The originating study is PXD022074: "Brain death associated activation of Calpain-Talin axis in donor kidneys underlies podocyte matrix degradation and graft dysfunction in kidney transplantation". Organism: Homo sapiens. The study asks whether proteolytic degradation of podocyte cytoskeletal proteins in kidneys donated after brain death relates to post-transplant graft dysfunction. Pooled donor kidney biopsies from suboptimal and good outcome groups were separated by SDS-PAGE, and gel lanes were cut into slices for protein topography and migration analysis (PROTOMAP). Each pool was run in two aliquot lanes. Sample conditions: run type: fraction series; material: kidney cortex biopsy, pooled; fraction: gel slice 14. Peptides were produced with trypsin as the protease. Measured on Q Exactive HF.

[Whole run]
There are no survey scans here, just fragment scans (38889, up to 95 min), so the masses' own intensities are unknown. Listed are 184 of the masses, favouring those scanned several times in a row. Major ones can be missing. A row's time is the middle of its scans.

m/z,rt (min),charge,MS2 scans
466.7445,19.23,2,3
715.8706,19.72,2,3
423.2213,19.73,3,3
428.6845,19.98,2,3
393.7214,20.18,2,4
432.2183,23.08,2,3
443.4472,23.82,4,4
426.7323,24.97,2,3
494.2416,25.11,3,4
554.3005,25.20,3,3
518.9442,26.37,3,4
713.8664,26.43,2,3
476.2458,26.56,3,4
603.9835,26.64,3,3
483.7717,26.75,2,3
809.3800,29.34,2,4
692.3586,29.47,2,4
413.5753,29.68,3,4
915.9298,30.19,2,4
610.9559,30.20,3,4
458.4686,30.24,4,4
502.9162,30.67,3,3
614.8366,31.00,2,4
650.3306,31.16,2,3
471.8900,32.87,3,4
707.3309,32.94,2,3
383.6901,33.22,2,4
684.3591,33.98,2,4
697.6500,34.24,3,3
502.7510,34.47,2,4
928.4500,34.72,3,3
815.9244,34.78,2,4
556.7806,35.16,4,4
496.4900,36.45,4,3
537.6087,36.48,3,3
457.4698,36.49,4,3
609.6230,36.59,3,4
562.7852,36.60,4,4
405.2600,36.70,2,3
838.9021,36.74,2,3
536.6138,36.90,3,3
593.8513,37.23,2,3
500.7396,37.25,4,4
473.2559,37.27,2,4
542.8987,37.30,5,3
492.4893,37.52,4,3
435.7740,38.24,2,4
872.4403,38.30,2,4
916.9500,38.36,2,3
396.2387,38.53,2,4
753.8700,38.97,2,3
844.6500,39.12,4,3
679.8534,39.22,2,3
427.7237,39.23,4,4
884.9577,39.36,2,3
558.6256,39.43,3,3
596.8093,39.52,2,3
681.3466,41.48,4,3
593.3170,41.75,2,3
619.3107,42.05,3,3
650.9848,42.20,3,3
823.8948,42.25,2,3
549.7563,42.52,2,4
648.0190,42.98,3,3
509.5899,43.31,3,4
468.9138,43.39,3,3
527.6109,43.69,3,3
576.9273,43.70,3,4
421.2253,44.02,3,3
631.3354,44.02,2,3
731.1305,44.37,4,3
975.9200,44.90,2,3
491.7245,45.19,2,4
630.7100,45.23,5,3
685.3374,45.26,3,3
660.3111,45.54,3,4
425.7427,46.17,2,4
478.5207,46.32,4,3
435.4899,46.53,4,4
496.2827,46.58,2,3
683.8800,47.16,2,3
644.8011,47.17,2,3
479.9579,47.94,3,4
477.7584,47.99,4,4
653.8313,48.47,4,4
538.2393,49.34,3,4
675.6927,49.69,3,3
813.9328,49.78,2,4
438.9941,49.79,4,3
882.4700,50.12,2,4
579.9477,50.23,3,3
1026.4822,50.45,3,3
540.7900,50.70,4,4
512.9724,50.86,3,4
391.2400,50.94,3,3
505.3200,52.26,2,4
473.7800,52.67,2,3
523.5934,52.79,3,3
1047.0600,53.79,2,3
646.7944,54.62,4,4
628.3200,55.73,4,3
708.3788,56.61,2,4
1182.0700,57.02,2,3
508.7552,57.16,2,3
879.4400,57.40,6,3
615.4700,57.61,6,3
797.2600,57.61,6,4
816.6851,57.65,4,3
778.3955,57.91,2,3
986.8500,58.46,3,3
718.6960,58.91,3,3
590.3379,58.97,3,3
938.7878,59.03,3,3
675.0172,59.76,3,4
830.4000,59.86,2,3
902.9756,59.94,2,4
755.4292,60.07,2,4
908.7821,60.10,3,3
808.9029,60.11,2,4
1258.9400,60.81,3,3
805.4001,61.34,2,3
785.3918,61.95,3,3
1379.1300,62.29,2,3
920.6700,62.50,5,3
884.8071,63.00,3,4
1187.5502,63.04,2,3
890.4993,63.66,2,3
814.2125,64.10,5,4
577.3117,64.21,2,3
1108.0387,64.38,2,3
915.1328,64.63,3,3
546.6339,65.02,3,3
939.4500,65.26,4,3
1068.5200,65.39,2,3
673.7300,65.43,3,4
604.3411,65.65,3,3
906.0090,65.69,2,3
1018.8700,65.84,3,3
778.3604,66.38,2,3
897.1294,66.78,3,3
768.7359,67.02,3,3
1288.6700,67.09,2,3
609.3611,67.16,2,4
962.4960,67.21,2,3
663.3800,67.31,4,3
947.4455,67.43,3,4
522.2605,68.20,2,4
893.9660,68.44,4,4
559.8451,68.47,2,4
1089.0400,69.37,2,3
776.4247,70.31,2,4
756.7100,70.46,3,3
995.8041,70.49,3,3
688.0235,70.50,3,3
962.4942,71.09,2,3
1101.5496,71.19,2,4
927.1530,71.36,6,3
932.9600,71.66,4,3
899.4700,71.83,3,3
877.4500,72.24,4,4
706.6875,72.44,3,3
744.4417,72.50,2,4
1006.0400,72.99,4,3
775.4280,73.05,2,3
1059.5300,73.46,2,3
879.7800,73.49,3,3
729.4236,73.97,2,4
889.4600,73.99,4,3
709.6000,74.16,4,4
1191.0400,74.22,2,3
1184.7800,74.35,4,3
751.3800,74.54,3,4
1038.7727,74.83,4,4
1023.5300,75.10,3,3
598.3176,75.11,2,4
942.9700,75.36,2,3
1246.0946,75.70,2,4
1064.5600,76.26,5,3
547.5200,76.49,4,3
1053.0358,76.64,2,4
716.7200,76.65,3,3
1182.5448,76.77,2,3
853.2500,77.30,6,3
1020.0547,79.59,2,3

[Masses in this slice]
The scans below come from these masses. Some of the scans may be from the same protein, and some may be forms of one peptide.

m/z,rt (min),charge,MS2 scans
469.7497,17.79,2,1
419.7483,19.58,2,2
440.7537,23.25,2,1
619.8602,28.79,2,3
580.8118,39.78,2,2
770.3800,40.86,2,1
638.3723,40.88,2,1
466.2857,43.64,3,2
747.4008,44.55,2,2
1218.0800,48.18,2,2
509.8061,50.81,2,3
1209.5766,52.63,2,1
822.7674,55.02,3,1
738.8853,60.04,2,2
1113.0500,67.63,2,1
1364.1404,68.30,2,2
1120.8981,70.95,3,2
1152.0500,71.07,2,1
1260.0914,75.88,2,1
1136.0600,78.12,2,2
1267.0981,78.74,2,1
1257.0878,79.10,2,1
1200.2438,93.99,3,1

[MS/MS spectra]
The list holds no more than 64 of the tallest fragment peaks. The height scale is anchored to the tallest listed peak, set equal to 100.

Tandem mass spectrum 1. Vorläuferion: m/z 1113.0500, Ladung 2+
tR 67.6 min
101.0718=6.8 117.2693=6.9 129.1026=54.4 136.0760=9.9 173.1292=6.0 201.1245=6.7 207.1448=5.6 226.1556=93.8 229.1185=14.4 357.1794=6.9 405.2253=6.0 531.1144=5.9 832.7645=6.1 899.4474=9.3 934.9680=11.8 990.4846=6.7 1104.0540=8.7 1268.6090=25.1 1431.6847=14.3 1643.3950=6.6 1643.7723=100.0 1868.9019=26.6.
Putative peptide: T[+27.9949]VQPKPDYGAAVAFFEETAR (doubtful); or [+27.9949]-TVQPKPDYGAAVAFFEETAR (doubtful)
Peak labels for the first candidate: 101.0718 [Q immonium] | 136.0760 [Y immonium] | 201.1245 [a2] | 226.1556 [internal-PK] | 229.1185 [b2] | 357.1794 [b3] | 934.9680 [y17++] | 990.4846 [b18++] | 1104.0540 [p-H2O++] | 1268.6090 [y12] | 1431.6847 [y13] | 1643.7723 [y15] | 1868.9019 [y17]

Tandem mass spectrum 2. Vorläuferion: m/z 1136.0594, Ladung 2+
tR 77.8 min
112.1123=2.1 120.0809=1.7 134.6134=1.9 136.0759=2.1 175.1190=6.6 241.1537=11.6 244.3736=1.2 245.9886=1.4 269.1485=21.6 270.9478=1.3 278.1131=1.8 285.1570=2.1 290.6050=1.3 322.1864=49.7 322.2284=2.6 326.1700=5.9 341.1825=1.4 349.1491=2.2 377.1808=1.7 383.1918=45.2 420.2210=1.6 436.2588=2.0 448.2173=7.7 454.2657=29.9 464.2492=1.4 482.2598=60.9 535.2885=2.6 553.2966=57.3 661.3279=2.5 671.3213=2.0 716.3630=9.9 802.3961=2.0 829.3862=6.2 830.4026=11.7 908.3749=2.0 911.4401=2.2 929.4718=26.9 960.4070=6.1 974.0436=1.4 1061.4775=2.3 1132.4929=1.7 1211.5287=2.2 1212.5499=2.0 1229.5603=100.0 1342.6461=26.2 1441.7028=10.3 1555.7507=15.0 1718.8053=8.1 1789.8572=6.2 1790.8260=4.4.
Putative peptide: [+26.0157]-LEGGVAYNVIPATMSASFDFR (fairly confident)
Peak labels: 112.1123 [a1] | 120.0809 [F immonium] | 136.0759 [Y immonium] | 175.1190 [y1] | 241.1537 [a2] | 269.1485 [b2] | 278.1131 [internal-YN] | 285.1570 [internal-GGVA] | 322.1864 [y2] | 326.1700 [b3] | 349.1491 [internal-AYN] | 377.1808 [internal-YNV] | 383.1918 [b4] | 448.2173 [internal-VAYN] | 454.2657 [a5] | 464.2492 [b5-H2O] | 482.2598 [b5] | 535.2885 [b6-H2O] | 553.2966 [b6] | 671.3213 [y5] | 716.3630 [b7] | 829.3862 [y7] | 830.4026 [b8] | 929.4718 [b9] | 1061.4775 [y9] | 1132.4929 [y10] | 1212.5499 [y11-NH3] | 1229.5603 [y11] | 1342.6461 [y12] | 1441.7028 [y13] | 1555.7507 [y14] | 1718.8053 [y15] | 1789.8572 [y16]

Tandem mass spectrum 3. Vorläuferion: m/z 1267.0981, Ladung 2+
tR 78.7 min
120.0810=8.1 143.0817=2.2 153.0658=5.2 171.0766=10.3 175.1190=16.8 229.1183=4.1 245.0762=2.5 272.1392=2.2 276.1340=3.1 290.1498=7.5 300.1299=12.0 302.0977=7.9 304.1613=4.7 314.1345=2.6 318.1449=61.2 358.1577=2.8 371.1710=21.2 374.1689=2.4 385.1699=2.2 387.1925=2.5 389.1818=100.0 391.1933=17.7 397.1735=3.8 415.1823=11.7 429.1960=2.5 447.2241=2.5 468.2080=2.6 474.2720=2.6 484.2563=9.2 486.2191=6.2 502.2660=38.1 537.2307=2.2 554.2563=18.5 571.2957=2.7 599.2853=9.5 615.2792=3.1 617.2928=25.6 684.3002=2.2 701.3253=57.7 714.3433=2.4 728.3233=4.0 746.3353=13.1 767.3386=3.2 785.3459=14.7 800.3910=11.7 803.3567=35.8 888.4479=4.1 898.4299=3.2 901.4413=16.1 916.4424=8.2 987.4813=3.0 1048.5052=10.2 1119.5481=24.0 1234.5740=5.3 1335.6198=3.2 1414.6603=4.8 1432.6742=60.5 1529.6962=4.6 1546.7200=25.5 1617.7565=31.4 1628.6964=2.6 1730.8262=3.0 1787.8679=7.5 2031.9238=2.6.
Putative peptide: [+42.0106]-AGFALDEGIANPTDAFTVFYSER (fairly confident)
Peak labels: 120.0810 [F immonium] | 143.0817 [a2] | 153.0658 [b2-H2O] | 171.0766 [b2] | 175.1190 [y1] | 229.1183 [internal-LD] | 245.0762 [internal-DE] | 276.1340 [internal-GFA] | 290.1498 [a3] | 302.0977 [internal-DEG] | 304.1613 [y2] | 314.1345 [internal-PTD] | 318.1449 [b3] | 358.1577 [internal-LDE] | 371.1710 [b4-H2O] | 374.1689 [y3-NH3] | 385.1699 [internal-PTDA] | 389.1818 [b4] | 391.1933 [y3] | 415.1823 [internal-LDEG] | 429.1960 [internal-ALDE] | 447.2241 [internal-FALD] | 474.2720 [a5] | 484.2563 [b5-H2O] | 502.2660 [b5] | 537.2307 [y4-NH3] | 554.2563 [y4] | 599.2853 [b6-H2O] | 617.2928 [b6] | 684.3002 [y5-NH3] | 701.3253 [y5] | 728.3233 [b7-H2O] | 746.3353 [b7] | 785.3459 [b8-H2O] | 800.3910 [y6] | 803.3567 [b8] | 888.4479 [a9] | 898.4299 [b9-H2O] | 901.4413 [y7] | 916.4424 [b9] | 987.4813 [b10] | 1048.5052 [y8] | 1119.5481 [y9] | 1234.5740 [y10] | 1335.6198 [y11] | 1414.6603 [b14] | 1432.6742 [y12] | 1529.6962 [y13-NH3] | 1546.7200 [y13] | 1617.7565 [y14] | 1730.8262 [y15] | 1787.8679 [y16] | 2031.9238 [y18]

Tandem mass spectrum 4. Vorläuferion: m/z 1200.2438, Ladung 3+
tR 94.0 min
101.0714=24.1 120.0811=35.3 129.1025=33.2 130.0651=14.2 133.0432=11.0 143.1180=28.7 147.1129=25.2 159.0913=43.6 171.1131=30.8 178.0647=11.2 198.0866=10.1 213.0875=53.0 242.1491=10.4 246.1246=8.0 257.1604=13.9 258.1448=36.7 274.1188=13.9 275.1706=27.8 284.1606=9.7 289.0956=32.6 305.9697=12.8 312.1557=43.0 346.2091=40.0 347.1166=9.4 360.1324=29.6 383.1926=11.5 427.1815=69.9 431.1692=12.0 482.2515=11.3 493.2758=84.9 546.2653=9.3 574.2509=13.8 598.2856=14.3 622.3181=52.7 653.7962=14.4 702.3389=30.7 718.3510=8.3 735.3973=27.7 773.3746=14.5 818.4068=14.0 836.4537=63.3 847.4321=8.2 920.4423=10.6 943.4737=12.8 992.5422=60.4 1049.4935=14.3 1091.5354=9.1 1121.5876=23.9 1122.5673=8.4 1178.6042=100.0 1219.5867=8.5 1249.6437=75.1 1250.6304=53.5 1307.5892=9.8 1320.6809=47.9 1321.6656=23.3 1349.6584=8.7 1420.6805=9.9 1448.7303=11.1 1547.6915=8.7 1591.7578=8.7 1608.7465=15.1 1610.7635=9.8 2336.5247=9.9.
Putative peptide: VAPDVDFKAFEEQLQSWC[+57.0215]QAAGEGVTLEFAQK (confident)
Peak labels: 101.0714 [Q immonium] | 120.0811 [F immonium] | 129.1025 [y1-H2O] | 133.0432 [C(cam) immonium] | 143.1180 [a2] | 147.1129 [y1] | 159.0913 [W immonium] | 171.1131 [b2] | 213.0875 [internal-PD] | 242.1491 [internal-QL] | 246.1246 [internal-SW-CO] | 257.1604 [y2-H2O] | 258.1448 [y2-NH3] | 274.1188 [internal-SW] | 275.1706 [y2] | 289.0956 [internal-C[+57.0215]Q] | 312.1557 [internal-PDV] | 346.2091 [y3] | 347.1166 [internal-WC[+57.0215]] | 360.1324 [internal-C[+57.0215]QA] | 383.1926 [b4] | 427.1815 [internal-PDVD] | 431.1692 [internal-C[+57.0215]QAA] | 493.2758 [y4] | 574.2509 [internal-PDVDF] | 622.3181 [y5] | 735.3973 [y6] | 836.4537 [y7] | 943.4737 [b9] | 992.5422 [y9] | 1121.5876 [y10] | 1178.6042 [y11] | 1219.5867 [b11] | 1249.6437 [y12] | 1320.6809 [y13] | 1448.7303 [y14] | 1591.7578 [y15-NH3] | 1608.7465 [y15]

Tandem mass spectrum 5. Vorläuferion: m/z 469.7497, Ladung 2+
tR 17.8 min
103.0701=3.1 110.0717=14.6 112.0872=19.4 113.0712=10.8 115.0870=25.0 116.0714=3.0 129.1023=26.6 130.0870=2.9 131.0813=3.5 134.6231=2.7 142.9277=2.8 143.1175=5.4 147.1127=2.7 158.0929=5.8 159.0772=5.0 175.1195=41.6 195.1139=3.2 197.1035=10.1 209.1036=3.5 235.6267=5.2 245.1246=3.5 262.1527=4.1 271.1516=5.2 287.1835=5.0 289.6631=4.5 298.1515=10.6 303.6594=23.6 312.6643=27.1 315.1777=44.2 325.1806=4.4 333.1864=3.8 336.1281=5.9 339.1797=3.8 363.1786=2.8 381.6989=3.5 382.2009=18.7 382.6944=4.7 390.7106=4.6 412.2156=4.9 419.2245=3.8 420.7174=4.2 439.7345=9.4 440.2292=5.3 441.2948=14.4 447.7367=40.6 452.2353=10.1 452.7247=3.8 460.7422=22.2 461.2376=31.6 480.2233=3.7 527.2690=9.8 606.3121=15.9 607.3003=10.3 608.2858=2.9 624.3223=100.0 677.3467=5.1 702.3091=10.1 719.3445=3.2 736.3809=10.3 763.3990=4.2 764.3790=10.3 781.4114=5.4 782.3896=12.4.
Putative peptide: TGRPGHASR (confident)
Peak labels: 110.0717 [H immonium] | 112.0872 [R-NH3 immonium] | 131.0813 [a2] | 158.0929 [y1-NH3] | 159.0772 [b2] | 175.1195 [y1] | 209.1036 [internal-HA] | 235.6267 [y4++] | 245.1246 [y2-NH3] | 262.1527 [y2] | 287.1835 [a3] | 298.1515 [b3-NH3] | 303.6594 [b6++] | 312.6643 [y6++] | 315.1777 [b3] | 333.1864 [y3] | 339.1797 [b7++] | 363.1786 [internal-PGHA] | 382.2009 [y7-NH3++] | 382.6944 [b8++] | 390.7106 [y7++] | 419.2245 [y8++] | 452.2353 [y4-H2O] | 460.7422 [p-H2O++] | 461.2376 [p-NH3++] | 527.2690 [y5] | 606.3121 [b6] | 607.3003 [y6-NH3] | 624.3223 [y6] | 677.3467 [b7] | 736.3809 [a8] | 763.3990 [y7-NH3] | 764.3790 [b8]

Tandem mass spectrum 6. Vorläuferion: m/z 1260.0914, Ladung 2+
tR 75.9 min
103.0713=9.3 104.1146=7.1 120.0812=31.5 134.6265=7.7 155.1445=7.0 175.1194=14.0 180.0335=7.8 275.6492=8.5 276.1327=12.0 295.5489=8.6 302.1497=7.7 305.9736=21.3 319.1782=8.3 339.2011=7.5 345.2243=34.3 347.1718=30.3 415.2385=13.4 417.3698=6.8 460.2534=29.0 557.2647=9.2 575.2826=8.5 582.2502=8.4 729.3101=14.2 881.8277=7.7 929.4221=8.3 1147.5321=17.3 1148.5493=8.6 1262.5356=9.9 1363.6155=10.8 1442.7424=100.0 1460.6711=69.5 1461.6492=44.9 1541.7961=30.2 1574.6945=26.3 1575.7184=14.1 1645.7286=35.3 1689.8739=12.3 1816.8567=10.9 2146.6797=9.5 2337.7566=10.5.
Putative peptide: AGFALDEGIANPTDAFTVFYS[+27.9949]ER (fairly confident)
Peak labels: 120.0812 [F immonium] | 175.1194 [y1] | 276.1327 [b3] | 347.1718 [b4] | 460.2534 [b5] | 557.2647 [b6-H2O] | 575.2826 [b6] | 582.2502 [y4] | 729.3101 [y5] | 929.4221 [y7] | 1147.5321 [y9] | 1363.6155 [y11] | 1460.6711 [y12] | 1574.6945 [y13] | 1645.7286 [y14]

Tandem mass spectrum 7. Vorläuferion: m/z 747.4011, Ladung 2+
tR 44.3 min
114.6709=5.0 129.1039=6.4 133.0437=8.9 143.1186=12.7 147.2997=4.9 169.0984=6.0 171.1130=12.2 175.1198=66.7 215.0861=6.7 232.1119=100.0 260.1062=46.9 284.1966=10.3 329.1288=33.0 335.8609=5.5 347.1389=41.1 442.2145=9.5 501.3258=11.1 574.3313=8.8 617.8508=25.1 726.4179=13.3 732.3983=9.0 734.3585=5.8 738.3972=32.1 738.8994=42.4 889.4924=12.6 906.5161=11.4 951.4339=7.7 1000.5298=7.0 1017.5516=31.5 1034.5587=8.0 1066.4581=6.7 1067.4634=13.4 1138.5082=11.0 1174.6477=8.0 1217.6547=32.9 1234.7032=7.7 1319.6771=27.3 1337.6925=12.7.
Putative peptide: C[+57.0215]VSIQYLEAVRR (confident)
Peak labels: 133.0437 [a1] | 143.1186 [internal-AV-CO] | 171.1130 [internal-AV] | 175.1198 [y1] | 232.1119 [a2] | 260.1062 [b2] | 329.1288 [b3-H2O] | 347.1389 [b3] | 442.2145 [b4-H2O] | 501.3258 [y4] | 574.3313 [y9++] | 617.8508 [y10++] | 726.4179 [y6-NH3] | 738.3972 [p-H2O++] | 738.8994 [p-H2O++ isotope] | 889.4924 [y7-NH3] | 906.5161 [y7] | 1017.5516 [y8-NH3] | 1217.6547 [y10-NH3] | 1234.7032 [y10] | 1319.6771 [b11]

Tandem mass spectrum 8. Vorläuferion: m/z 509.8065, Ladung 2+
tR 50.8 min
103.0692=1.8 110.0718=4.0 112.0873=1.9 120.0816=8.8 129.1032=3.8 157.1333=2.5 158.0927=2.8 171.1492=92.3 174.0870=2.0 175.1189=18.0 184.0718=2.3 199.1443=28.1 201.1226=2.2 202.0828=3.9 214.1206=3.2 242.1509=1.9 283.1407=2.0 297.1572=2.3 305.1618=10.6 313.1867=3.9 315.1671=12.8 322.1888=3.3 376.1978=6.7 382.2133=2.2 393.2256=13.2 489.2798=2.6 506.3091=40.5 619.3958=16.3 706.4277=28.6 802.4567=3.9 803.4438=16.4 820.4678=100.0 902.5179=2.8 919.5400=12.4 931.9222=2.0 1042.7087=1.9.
Putative peptide: VVNSILAFR (confident)
Peak labels: 112.0873 [R-NH3 immonium] | 120.0816 [F immonium] | 158.0927 [y1-NH3] | 171.1492 [a2] | 174.0870 [internal-NS-CO] | 175.1189 [y1] | 184.0718 [internal-NS-H2O] | 199.1443 [b2] | 201.1226 [internal-SI] | 202.0828 [internal-NS] | 214.1206 [internal-VN] | 297.1572 [internal-NSI-H2O] | 305.1618 [y2-NH3] | 313.1867 [b3] | 315.1671 [internal-NSI] | 322.1888 [y2] | 376.1978 [y3-NH3] | 382.2133 [b4-H2O] | 393.2256 [y3] | 489.2798 [y4-NH3] | 506.3091 [y4] | 619.3958 [y5] | 706.4277 [y6] | 802.4567 [y7-H2O] | 803.4438 [y7-NH3] | 820.4678 [y7] | 902.5179 [y8-NH3] | 919.5400 [y8]

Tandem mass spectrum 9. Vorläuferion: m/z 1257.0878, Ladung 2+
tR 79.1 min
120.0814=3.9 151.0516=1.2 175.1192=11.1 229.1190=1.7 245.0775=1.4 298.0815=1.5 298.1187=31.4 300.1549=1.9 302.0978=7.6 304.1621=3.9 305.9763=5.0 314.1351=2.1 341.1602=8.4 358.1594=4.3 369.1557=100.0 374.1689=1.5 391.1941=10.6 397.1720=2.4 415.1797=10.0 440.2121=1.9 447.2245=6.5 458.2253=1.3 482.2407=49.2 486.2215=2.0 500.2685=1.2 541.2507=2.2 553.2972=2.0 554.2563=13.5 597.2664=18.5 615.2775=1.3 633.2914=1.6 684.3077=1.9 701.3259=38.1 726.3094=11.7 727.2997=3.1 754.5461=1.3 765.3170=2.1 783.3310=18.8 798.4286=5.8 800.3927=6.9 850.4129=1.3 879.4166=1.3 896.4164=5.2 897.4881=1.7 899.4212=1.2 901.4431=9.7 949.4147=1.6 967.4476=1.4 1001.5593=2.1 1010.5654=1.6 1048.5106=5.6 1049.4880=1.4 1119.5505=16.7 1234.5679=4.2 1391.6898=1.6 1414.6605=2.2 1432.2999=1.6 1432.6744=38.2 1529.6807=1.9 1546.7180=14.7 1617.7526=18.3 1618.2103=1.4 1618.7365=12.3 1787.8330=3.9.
Putative peptide: no confident match

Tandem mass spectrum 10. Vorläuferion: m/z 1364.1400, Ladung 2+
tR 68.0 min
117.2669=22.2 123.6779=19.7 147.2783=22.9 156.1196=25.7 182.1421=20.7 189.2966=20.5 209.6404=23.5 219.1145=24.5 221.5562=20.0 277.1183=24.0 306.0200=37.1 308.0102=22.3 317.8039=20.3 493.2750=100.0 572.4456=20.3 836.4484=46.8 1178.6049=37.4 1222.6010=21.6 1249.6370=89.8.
Compared with scan 4, the neutral mass is about 871.44 Da lighter. Shared peaks include scan 4's y4, y7, y11 and y12.
Putative peptide: AFEEQLQSWC[+57.0215]QAAGEGVTLEFAQK (tentative)
Peak labels: 219.1145 [b2] | 277.1183 [internal-FE] | 493.2750 [y4] | 836.4484 [y7] | 1178.6049 [y11] | 1249.6370 [y12]

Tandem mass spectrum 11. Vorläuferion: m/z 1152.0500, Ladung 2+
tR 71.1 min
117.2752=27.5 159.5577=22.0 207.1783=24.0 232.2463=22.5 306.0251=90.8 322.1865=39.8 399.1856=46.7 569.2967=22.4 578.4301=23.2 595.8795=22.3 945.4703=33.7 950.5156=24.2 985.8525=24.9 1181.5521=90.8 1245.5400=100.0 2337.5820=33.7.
Putative peptide: [+42.0106]-LEGGVAYNVIPATM[+15.9949]SASFDFR (tentative)
Peak labels: 322.1865 [y2] | 399.1856 [b4] | 569.2967 [b6] | 945.4703 [b9] | 1181.5521 [y11-CH4SO] | 1245.5400 [y11]

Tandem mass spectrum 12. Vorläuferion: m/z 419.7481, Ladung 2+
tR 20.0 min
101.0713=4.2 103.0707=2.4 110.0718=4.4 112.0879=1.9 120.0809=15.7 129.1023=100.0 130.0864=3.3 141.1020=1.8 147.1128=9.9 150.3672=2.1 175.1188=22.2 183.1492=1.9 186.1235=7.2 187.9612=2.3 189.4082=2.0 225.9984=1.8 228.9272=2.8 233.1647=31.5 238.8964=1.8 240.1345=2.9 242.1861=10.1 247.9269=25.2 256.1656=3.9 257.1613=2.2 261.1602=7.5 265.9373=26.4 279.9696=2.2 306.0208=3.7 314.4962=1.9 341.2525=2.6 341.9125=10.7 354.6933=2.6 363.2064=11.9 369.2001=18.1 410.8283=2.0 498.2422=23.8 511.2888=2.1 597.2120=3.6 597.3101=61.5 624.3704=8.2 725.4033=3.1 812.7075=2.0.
Putative peptide: LKVEGHR (confident)
Peak labels: 110.0718 [H immonium] | 112.0879 [R-NH3 immonium] | 175.1188 [y1] | 242.1861 [b2] | 341.2525 [b3] | 354.6933 [y6-NH3++] | 363.2064 [y6++] | 369.2001 [y3] | 498.2422 [y4] | 597.3101 [y5] | 725.4033 [y6]

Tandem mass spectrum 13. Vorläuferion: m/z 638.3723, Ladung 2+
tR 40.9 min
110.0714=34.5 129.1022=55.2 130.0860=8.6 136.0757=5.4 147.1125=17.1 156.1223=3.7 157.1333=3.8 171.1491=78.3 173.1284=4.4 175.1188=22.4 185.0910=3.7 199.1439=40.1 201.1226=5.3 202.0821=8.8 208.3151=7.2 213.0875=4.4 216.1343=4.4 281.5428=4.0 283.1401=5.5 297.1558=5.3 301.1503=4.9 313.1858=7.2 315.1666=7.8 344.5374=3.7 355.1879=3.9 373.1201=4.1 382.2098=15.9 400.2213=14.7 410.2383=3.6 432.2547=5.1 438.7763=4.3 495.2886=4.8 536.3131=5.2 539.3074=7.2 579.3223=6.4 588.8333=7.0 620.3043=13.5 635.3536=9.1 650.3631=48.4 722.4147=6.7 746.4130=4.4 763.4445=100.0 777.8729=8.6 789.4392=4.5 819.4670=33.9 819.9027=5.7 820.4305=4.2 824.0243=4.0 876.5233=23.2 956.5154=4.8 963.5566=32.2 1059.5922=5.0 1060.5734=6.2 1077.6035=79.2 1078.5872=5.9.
Compared with scan 8, the neutral mass is about 257.13 Da heavier. Shared peaks include that scan's b2 and b3. Shifted by that mass: scan 8's y1 to 432.2547 (y3 here), y2 to 579.3223 (y4 here), y3 to 650.3631 (y5 here), y4 to 763.4445 (y6 here), y5 to 876.5233 (y7 here).
Putative peptide: VVNSILAFREK (confident)
Peak labels: 129.1022 [y1-H2O] | 130.0860 [y1-NH3] | 147.1125 [y1] | 171.1491 [a2] | 173.1284 [internal-SI-CO] | 199.1439 [b2] | 201.1226 [internal-SI] | 202.0821 [internal-NS] | 283.1401 [internal-VNS-H2O] | 297.1558 [internal-NSI-H2O] | 301.1503 [internal-VNS] | 313.1858 [b3] | 315.1666 [internal-NSI] | 382.2098 [b4-H2O] | 400.2213 [b4] | 432.2547 [y3] | 438.7763 [y7++] | 495.2886 [b5-H2O] | 539.3074 [y9++] | 579.3223 [y4] | 588.8333 [y10++] | 650.3631 [y5] | 746.4130 [y6-NH3] | 763.4445 [y6] | 876.5233 [y7] | 963.5566 [y8] | 1059.5922 [y9-H2O] | 1060.5734 [y9-NH3] | 1077.6035 [y9]

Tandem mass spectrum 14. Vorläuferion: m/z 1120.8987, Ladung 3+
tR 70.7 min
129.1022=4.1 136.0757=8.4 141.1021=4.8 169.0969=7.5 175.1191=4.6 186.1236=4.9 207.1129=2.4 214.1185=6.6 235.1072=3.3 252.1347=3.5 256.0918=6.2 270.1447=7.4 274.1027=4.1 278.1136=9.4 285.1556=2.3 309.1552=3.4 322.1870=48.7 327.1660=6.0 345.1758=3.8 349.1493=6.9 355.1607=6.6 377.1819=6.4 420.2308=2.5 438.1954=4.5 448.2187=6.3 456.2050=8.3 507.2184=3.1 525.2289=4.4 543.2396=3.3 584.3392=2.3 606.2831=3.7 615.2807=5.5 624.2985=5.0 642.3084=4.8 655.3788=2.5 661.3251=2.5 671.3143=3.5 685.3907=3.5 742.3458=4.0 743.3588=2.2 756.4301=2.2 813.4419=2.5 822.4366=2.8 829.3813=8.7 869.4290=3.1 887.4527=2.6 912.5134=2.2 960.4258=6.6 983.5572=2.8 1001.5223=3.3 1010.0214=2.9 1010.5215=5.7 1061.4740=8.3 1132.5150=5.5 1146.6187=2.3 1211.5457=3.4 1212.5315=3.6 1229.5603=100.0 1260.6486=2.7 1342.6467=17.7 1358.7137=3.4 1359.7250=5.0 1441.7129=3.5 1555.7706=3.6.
Compared with scan 2, this peptide measures about 1089.57 Da heavier. Shared peaks include that scan's y5, y7, y9, y10, y11, y12, y13 and y14. Shifted by that mass: scan 2's b2 to 1358.7137 (b13 here).
Putative peptide: EGSVTSVNLTKLEGGVAYNVIPATMSASFDFR (fairly confident)
Peak labels: 136.0757 [Y immonium] | 141.1021 [internal-PA-CO] | 169.0969 [internal-PA] | 175.1191 [y1] | 186.1236 [internal-VN-CO] | 207.1129 [internal-AY-CO] | 214.1185 [internal-VN] | 235.1072 [internal-AY] | 252.1347 [internal-PAT-H2O] | 256.0918 [b3-H2O] | 270.1447 [internal-PAT] | 274.1027 [b3] | 278.1136 [internal-YN] | 285.1556 [internal-GGVA] | 322.1870 [y2] | 345.1758 [internal-GSVT] | 349.1493 [internal-AYN] | 355.1607 [b4-H2O] | 377.1819 [internal-YNV] | 448.2187 [internal-VAYN] | 456.2050 [b5-H2O] | 543.2396 [b6-H2O] | 606.2831 [y11-H2O++] | 615.2807 [y11++] | 642.3084 [b7-H2O] | 671.3143 [y5] | 742.3458 [y6] | 829.3813 [y7] | 869.4290 [b9-H2O] | 887.4527 [b9] | 960.4258 [y8] | 1010.0214 [b20++] | 1010.5215 [b20++ isotope] | 1061.4740 [y9] | 1132.5150 [y10] | 1211.5457 [y11-H2O] | 1212.5315 [y11-NH3] | 1229.5603 [y11] | 1342.6467 [y12] | 1358.7137 [b13] | 1359.7250 [b13 isotope] | 1441.7129 [y13] | 1555.7706 [y14]

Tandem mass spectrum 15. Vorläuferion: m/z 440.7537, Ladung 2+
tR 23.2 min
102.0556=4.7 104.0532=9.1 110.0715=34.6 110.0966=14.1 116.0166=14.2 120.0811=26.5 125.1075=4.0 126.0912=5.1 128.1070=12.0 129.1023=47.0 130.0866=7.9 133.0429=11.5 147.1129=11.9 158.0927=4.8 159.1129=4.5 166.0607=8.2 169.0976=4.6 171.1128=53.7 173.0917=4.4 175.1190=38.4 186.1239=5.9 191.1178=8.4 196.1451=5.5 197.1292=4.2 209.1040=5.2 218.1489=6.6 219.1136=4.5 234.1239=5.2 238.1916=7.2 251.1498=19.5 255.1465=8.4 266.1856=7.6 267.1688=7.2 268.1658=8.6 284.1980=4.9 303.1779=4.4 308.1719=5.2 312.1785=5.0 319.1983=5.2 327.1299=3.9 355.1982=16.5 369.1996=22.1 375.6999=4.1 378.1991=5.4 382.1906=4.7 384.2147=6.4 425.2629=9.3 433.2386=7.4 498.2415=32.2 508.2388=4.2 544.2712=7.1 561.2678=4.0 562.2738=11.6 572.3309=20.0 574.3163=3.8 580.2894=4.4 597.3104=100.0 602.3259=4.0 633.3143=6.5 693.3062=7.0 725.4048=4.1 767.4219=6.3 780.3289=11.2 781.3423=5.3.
Against scan 12, the neutral mass is about 42.01 Da heavier. Recurring here: that scan's y1, y3, y4, y5 and y6. Shifted by that mass: that scan's b2 to 284.1980.
Putative peptide: [+42.0106]-LKVEGHR (leaning); or LK[+42.0106]VEGHR (doubtful)
Peak labels for the first candidate: 102.0556 [E immonium] | 110.0715 [H immonium] | 128.1070 [a1] | 158.0927 [y1-NH3] | 175.1190 [y1] | 266.1856 [b2-H2O] | 267.1688 [b2-NH3] | 284.1980 [b2] | 312.1785 [y2] | 369.1996 [y3] | 498.2415 [y4] | 580.2894 [y5-NH3] | 597.3104 [y5] | 725.4048 [y6]

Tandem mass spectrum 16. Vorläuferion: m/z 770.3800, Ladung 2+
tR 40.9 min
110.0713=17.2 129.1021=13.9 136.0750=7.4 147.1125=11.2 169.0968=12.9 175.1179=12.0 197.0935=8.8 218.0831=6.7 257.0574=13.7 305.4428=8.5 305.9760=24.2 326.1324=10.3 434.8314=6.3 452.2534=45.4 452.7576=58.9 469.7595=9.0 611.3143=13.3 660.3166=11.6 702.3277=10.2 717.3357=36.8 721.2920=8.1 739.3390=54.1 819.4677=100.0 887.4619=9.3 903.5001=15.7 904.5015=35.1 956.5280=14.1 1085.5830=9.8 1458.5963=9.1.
Putative peptide: [+42.0106]-GPEEEHPSVTLFR (leaning)
Peak labels: 110.0713 [H immonium] | 169.0968 [a2] | 175.1179 [y1] | 197.0935 [b2] | 326.1324 [b3] | 469.7595 [y8-H2O++] | 721.2920 [b6] | 819.4677 [y7] | 956.5280 [y8] | 1085.5830 [y9]

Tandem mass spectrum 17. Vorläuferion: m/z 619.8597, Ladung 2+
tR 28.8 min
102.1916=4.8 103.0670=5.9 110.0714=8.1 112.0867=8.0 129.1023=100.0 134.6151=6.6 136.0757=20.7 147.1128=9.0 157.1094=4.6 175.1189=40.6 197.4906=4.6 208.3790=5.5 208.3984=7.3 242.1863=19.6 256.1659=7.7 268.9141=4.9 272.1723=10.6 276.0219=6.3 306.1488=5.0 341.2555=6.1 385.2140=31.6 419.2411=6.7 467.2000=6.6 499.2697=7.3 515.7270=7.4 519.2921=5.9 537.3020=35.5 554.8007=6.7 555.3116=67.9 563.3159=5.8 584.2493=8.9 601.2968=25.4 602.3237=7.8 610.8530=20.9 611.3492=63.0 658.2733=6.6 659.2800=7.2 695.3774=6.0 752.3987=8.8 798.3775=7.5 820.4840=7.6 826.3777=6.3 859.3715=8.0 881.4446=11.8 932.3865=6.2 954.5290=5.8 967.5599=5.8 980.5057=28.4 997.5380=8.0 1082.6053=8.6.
Against scan 12, the neutral mass is about 400.22 Da heavier. Recurring here: that scan's b2, b3 and y1. Shifted by that mass, divided by the ion's charge: scan 12's y5 to 997.5380 (y8 here), y6++ to 563.3159 (y9++ here).
Putative peptide: LKVEGHRFPR (confident)
Peak labels: 110.0714 [H immonium] | 112.0867 [R-NH3 immonium] | 157.1094 [y1-H2O] | 175.1189 [y1] | 242.1863 [b2] | 272.1723 [y2] | 341.2555 [b3] | 385.2140 [y6++] | 419.2411 [y3] | 499.2697 [y8++] | 554.8007 [y9-NH3++] | 563.3159 [y9++] | 610.8530 [p-H2O++] | 611.3492 [p-NH3++] | 695.3774 [y5-NH3] | 752.3987 [y6-NH3] | 820.4840 [b7] | 881.4446 [y7-NH3] | 967.5599 [b8] | 980.5057 [y8-NH3] | 997.5380 [y8]

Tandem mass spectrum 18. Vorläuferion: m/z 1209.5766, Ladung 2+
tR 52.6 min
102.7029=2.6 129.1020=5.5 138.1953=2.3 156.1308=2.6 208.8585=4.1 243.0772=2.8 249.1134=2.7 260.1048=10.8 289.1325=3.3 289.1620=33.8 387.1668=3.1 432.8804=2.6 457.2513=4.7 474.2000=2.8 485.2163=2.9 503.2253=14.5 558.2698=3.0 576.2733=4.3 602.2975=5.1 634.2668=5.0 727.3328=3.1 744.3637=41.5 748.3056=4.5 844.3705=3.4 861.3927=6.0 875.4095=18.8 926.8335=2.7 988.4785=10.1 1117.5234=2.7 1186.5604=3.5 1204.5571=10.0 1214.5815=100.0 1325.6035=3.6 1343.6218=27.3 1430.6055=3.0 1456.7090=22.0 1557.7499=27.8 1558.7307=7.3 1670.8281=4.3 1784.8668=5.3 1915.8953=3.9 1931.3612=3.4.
Putative peptide: VC[+57.0215]KDMNLTLEPEIMPAATDNR (confident)
Peak labels: 260.1048 [b2] | 289.1325 [internal-C[+57.0215]K] | 289.1620 [y2] | 387.1668 [y3-NH3] | 474.2000 [internal-DMNL] | 485.2163 [b4-H2O] | 503.2253 [b4] | 558.2698 [y5-H2O] | 576.2733 [y5] | 634.2668 [b5] | 727.3328 [y7-NH3] | 744.3637 [y7] | 748.3056 [b6] | 844.3705 [b7-NH3] | 861.3927 [b7] | 875.4095 [y8] | 988.4785 [y9] | 1117.5234 [y10] | 1186.5604 [b10-H2O] | 1204.5571 [b10] | 1214.5815 [y11] | 1325.6035 [y12-H2O] | 1343.6218 [y12] | 1456.7090 [y13] | 1557.7499 [y14] | 1670.8281 [y15] | 1784.8668 [y16] | 1915.8953 [y17]

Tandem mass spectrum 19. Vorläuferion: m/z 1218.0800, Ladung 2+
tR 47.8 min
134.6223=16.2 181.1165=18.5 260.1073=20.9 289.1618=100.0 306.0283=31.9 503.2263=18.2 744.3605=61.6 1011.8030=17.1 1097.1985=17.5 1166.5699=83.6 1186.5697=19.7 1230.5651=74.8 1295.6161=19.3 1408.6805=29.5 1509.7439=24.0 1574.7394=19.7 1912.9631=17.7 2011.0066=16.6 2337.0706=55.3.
Putative peptide: VC[+57.0215]KDMNLTLEPEIM[+15.9949]PAATDNR at M+1 (fairly confident)
Peak labels: 260.1073 [b2] | 289.1618 [y2] | 503.2263 [b4] | 744.3605 [y7] | 1166.5699 [y11-CH4SO] | 1186.5697 [b10-H2O] | 1230.5651 [y11] | 1295.6161 [y12-CH4SO] | 1509.7439 [y14-CH4SO]

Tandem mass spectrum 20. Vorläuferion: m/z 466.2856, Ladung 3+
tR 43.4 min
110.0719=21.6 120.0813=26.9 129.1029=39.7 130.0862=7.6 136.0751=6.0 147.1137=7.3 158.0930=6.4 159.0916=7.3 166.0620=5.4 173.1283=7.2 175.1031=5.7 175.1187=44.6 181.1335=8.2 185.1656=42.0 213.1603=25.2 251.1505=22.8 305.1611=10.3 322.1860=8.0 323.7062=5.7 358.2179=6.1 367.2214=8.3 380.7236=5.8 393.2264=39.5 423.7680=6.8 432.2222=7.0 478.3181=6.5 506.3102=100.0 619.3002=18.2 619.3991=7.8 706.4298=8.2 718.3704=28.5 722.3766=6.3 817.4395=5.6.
Relative to scan 8, the neutral mass is about 378.24 Da heavier. Recurring here: that scan's y1, y2, y3, y4, y5 and y6.
Putative peptide: LHKVVNSILAFR (confident)
Peak labels: 110.0719 [H immonium] | 120.0813 [F immonium] | 158.0930 [y1-NH3] | 175.1187 [y1] | 251.1505 [b2] | 305.1611 [y2-NH3] | 322.1860 [y2] | 380.7236 [b7-H2O++] | 393.2264 [y3] | 478.3181 [b4] | 506.3102 [y4] | 619.3991 [y5] | 706.4298 [y6]

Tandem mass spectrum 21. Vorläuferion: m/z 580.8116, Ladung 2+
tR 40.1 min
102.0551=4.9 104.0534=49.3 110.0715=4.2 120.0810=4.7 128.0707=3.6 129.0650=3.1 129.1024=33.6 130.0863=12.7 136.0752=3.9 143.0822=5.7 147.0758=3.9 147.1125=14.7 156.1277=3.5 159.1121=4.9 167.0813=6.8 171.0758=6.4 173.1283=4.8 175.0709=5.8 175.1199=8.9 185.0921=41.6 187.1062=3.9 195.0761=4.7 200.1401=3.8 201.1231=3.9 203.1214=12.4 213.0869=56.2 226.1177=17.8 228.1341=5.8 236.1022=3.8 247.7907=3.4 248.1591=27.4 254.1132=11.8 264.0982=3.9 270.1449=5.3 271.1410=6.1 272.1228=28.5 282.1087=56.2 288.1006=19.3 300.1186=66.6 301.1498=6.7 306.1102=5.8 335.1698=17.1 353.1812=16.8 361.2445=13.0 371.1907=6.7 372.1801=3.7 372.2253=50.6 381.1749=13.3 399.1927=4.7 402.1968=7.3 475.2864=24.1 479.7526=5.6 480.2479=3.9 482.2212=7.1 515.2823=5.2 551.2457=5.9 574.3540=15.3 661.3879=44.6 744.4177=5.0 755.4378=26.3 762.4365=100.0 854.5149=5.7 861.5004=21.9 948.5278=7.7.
Putative peptide: [+26.0157]-EGSVTSVNLTK (fairly confident)
Peak labels: 102.0551 [E immonium] | 128.0707 [a1] | 129.1024 [y1-H2O] | 130.0863 [y1-NH3] | 147.1125 [y1] | 159.1121 [internal-SV-CO] | 173.1283 [internal-VT-CO] | 185.0921 [a2] | 187.1062 [internal-SV] | 195.0761 [b2-H2O] | 200.1401 [internal-NL-CO] | 201.1231 [internal-VT] | 213.0869 [b2] | 228.1341 [internal-NL] | 248.1591 [y2] | 272.1228 [a3] | 282.1087 [b3-H2O] | 300.1186 [b3] | 301.1498 [internal-SVN] | 361.2445 [y3] | 381.1749 [b4-H2O] | 402.1968 [internal-TSVN] | 475.2864 [y4] | 482.2212 [b5-H2O] | 574.3540 [y5] | 661.3879 [y6] | 744.4177 [y7-H2O] | 762.4365 [y7] | 861.5004 [y8] | 948.5278 [y9]

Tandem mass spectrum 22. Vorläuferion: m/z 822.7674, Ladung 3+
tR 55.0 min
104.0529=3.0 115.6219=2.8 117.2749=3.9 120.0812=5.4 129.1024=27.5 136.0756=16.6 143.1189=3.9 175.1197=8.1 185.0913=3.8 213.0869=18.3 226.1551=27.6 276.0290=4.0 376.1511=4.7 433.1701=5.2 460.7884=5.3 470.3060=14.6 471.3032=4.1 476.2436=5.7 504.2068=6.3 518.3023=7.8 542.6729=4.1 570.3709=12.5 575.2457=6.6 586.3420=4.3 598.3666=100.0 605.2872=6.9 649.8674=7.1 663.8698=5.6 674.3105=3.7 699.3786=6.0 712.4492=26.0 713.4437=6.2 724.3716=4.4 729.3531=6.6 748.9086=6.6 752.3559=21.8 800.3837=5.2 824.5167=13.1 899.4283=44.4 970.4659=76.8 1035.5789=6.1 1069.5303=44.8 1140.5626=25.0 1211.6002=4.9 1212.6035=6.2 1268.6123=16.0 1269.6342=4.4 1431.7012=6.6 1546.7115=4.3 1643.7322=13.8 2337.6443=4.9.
Putative peptide: IRTVQPKPDYGAAVAFFEETAR (confident)
Peak labels: 120.0812 [F immonium] | 136.0756 [Y immonium] | 175.1197 [y1] | 185.0913 [internal-PD-CO] | 213.0869 [internal-PD] | 226.1551 [internal-PK] | 376.1511 [internal-PDY] | 433.1701 [internal-PDYG] | 460.7884 [b8++] | 470.3060 [b4] | 476.2436 [y4] | 504.2068 [internal-PDYGA] | 518.3023 [b9++] | 570.3709 [a5] | 575.2457 [internal-PDYGAA] | 598.3666 [b5] | 605.2872 [y5] | 663.8698 [b12++] | 699.3786 [b13++] | 748.9086 [b14++] | 752.3559 [y6] | 899.4283 [y7] | 970.4659 [y8] | 1035.5789 [b9] | 1069.5303 [y9] | 1140.5626 [y10] | 1211.6002 [y11] | 1212.6035 [y11 isotope] | 1268.6123 [y12] | 1431.7012 [y13] | 1546.7115 [y14]

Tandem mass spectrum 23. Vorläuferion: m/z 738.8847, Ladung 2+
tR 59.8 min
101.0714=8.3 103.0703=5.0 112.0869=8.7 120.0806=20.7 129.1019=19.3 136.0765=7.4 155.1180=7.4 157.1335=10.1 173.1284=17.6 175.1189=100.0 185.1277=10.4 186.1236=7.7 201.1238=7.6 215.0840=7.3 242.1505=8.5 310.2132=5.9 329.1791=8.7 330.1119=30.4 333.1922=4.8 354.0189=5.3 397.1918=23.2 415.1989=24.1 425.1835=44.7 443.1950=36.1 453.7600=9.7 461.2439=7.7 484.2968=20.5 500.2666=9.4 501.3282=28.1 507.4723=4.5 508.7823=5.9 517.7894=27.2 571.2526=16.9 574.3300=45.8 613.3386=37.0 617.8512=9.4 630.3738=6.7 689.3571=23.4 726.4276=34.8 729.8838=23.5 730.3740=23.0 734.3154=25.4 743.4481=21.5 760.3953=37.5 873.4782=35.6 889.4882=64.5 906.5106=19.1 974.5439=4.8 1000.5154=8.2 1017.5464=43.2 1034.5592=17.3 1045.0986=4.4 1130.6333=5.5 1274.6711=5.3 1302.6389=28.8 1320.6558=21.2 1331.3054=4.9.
Against scan 7, this peptide measures about 17.03 Da lighter. Shared peaks include that scan's y1, y4, y7, y9++ and y10++. Moved by the same mass: that scan's b3 to 330.1119, b11 to 1302.6389.
Putative peptide: C[+39.9949]VSIQYLEAVRR (leaning)
Peak labels: 101.0714 [Q immonium] | 112.0869 [R-NH3 immonium] | 136.0765 [Y immonium] | 173.1284 [internal-SI-CO] | 175.1189 [y1] | 201.1238 [internal-SI] | 215.0840 [a2] | 242.1505 [internal-IQ] | 329.1791 [internal-SIQ] | 330.1119 [b3] | 415.1989 [a4] | 425.1835 [b4-H2O] | 443.1950 [b4] | 453.7600 [y7++] | 484.2968 [y4-NH3] | 501.3282 [y4] | 508.7823 [y8-H2O++] | 517.7894 [y8++] | 571.2526 [b5] | 574.3300 [y9++] | 613.3386 [y5-NH3] | 617.8512 [y10++] | 630.3738 [y5] | 726.4276 [y6-NH3] | 729.8838 [p-H2O++] | 730.3740 [p-NH3++] | 734.3154 [b6] | 743.4481 [y6] | 889.4882 [y7-NH3] | 906.5106 [y7] | 1017.5464 [y8-NH3] | 1034.5592 [y8] | 1130.6333 [y9-NH3] | 1302.6389 [b11]

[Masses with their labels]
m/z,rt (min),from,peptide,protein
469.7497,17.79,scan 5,TGRPGHASR,ACY1
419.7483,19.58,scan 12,LKVEGHR,ACY1
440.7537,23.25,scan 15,[+42.0106]-LKVEGHR (site uncertain),ACY1
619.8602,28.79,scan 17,LKVEGHRFPR,ACY1
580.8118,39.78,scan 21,[+26.0157]-EGSVTSVNLTK,ACY1
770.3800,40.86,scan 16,[+42.0106]-GPEEEHPSVTLFR (uncertain),"ACY1, if the peptide is right"
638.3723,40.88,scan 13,VVNSILAFREK,ACY1
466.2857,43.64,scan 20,LHKVVNSILAFR,ACY1
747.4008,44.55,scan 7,C[+57.0215]VSIQYLEAVRR,ACY1
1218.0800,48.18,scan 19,VC[+57.0215]KDMNLTLEPEIM[+15.9949]PAATDNR at M+1,ACY1
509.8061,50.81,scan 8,VVNSILAFR,ACY1
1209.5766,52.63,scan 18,VC[+57.0215]KDMNLTLEPEIMPAATDNR,ACY1
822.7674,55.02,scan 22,IRTVQPKPDYGAAVAFFEETAR,ACY1
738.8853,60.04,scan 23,C[+39.9949]VSIQYLEAVRR (uncertain),"ACY1, if the peptide is right"
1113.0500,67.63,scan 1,T[+27.9949]VQPKPDYGAAVAFFEETAR (only a guess),"ACY1, if the peptide is right"
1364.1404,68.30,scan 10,AFEEQLQSWC[+57.0215]QAAGEGVTLEFAQK (uncertain),"ACY1, if the peptide is right"
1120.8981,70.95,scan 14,EGSVTSVNLTKLEGGVAYNVIPATMSASFDFR,ACY1
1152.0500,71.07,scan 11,[+42.0106]-LEGGVAYNVIPATM[+15.9949]SASFDFR (only a guess),"ACY1, if the peptide is right"
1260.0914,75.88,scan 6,AGFALDEGIANPTDAFTVFYS[+27.9949]ER,ACY1
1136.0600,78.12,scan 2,[+26.0157]-LEGGVAYNVIPATMSASFDFR,ACY1
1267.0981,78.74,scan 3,[+42.0106]-AGFALDEGIANPTDAFTVFYSER,ACY1
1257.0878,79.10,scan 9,unassigned,-
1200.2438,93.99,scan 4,VAPDVDFKAFEEQLQSWC[+57.0215]QAAGEGVTLEFAQK,ACY1

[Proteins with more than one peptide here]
- Scans 2, 3, 4, 5, 6, 7, 8, 12, 13, 14, 15, 17, 18, 19, 20, 21 and 22: 14 peptides of Aminoacylase-1 (ACY1, Q03154). These scans cover residues 22-43, 116-137, 169-191, 201-209, 219-232, 245-308 and 330-350 of its 408 residues. Scans 1, 10, 11, 16 and 23 may belong here too.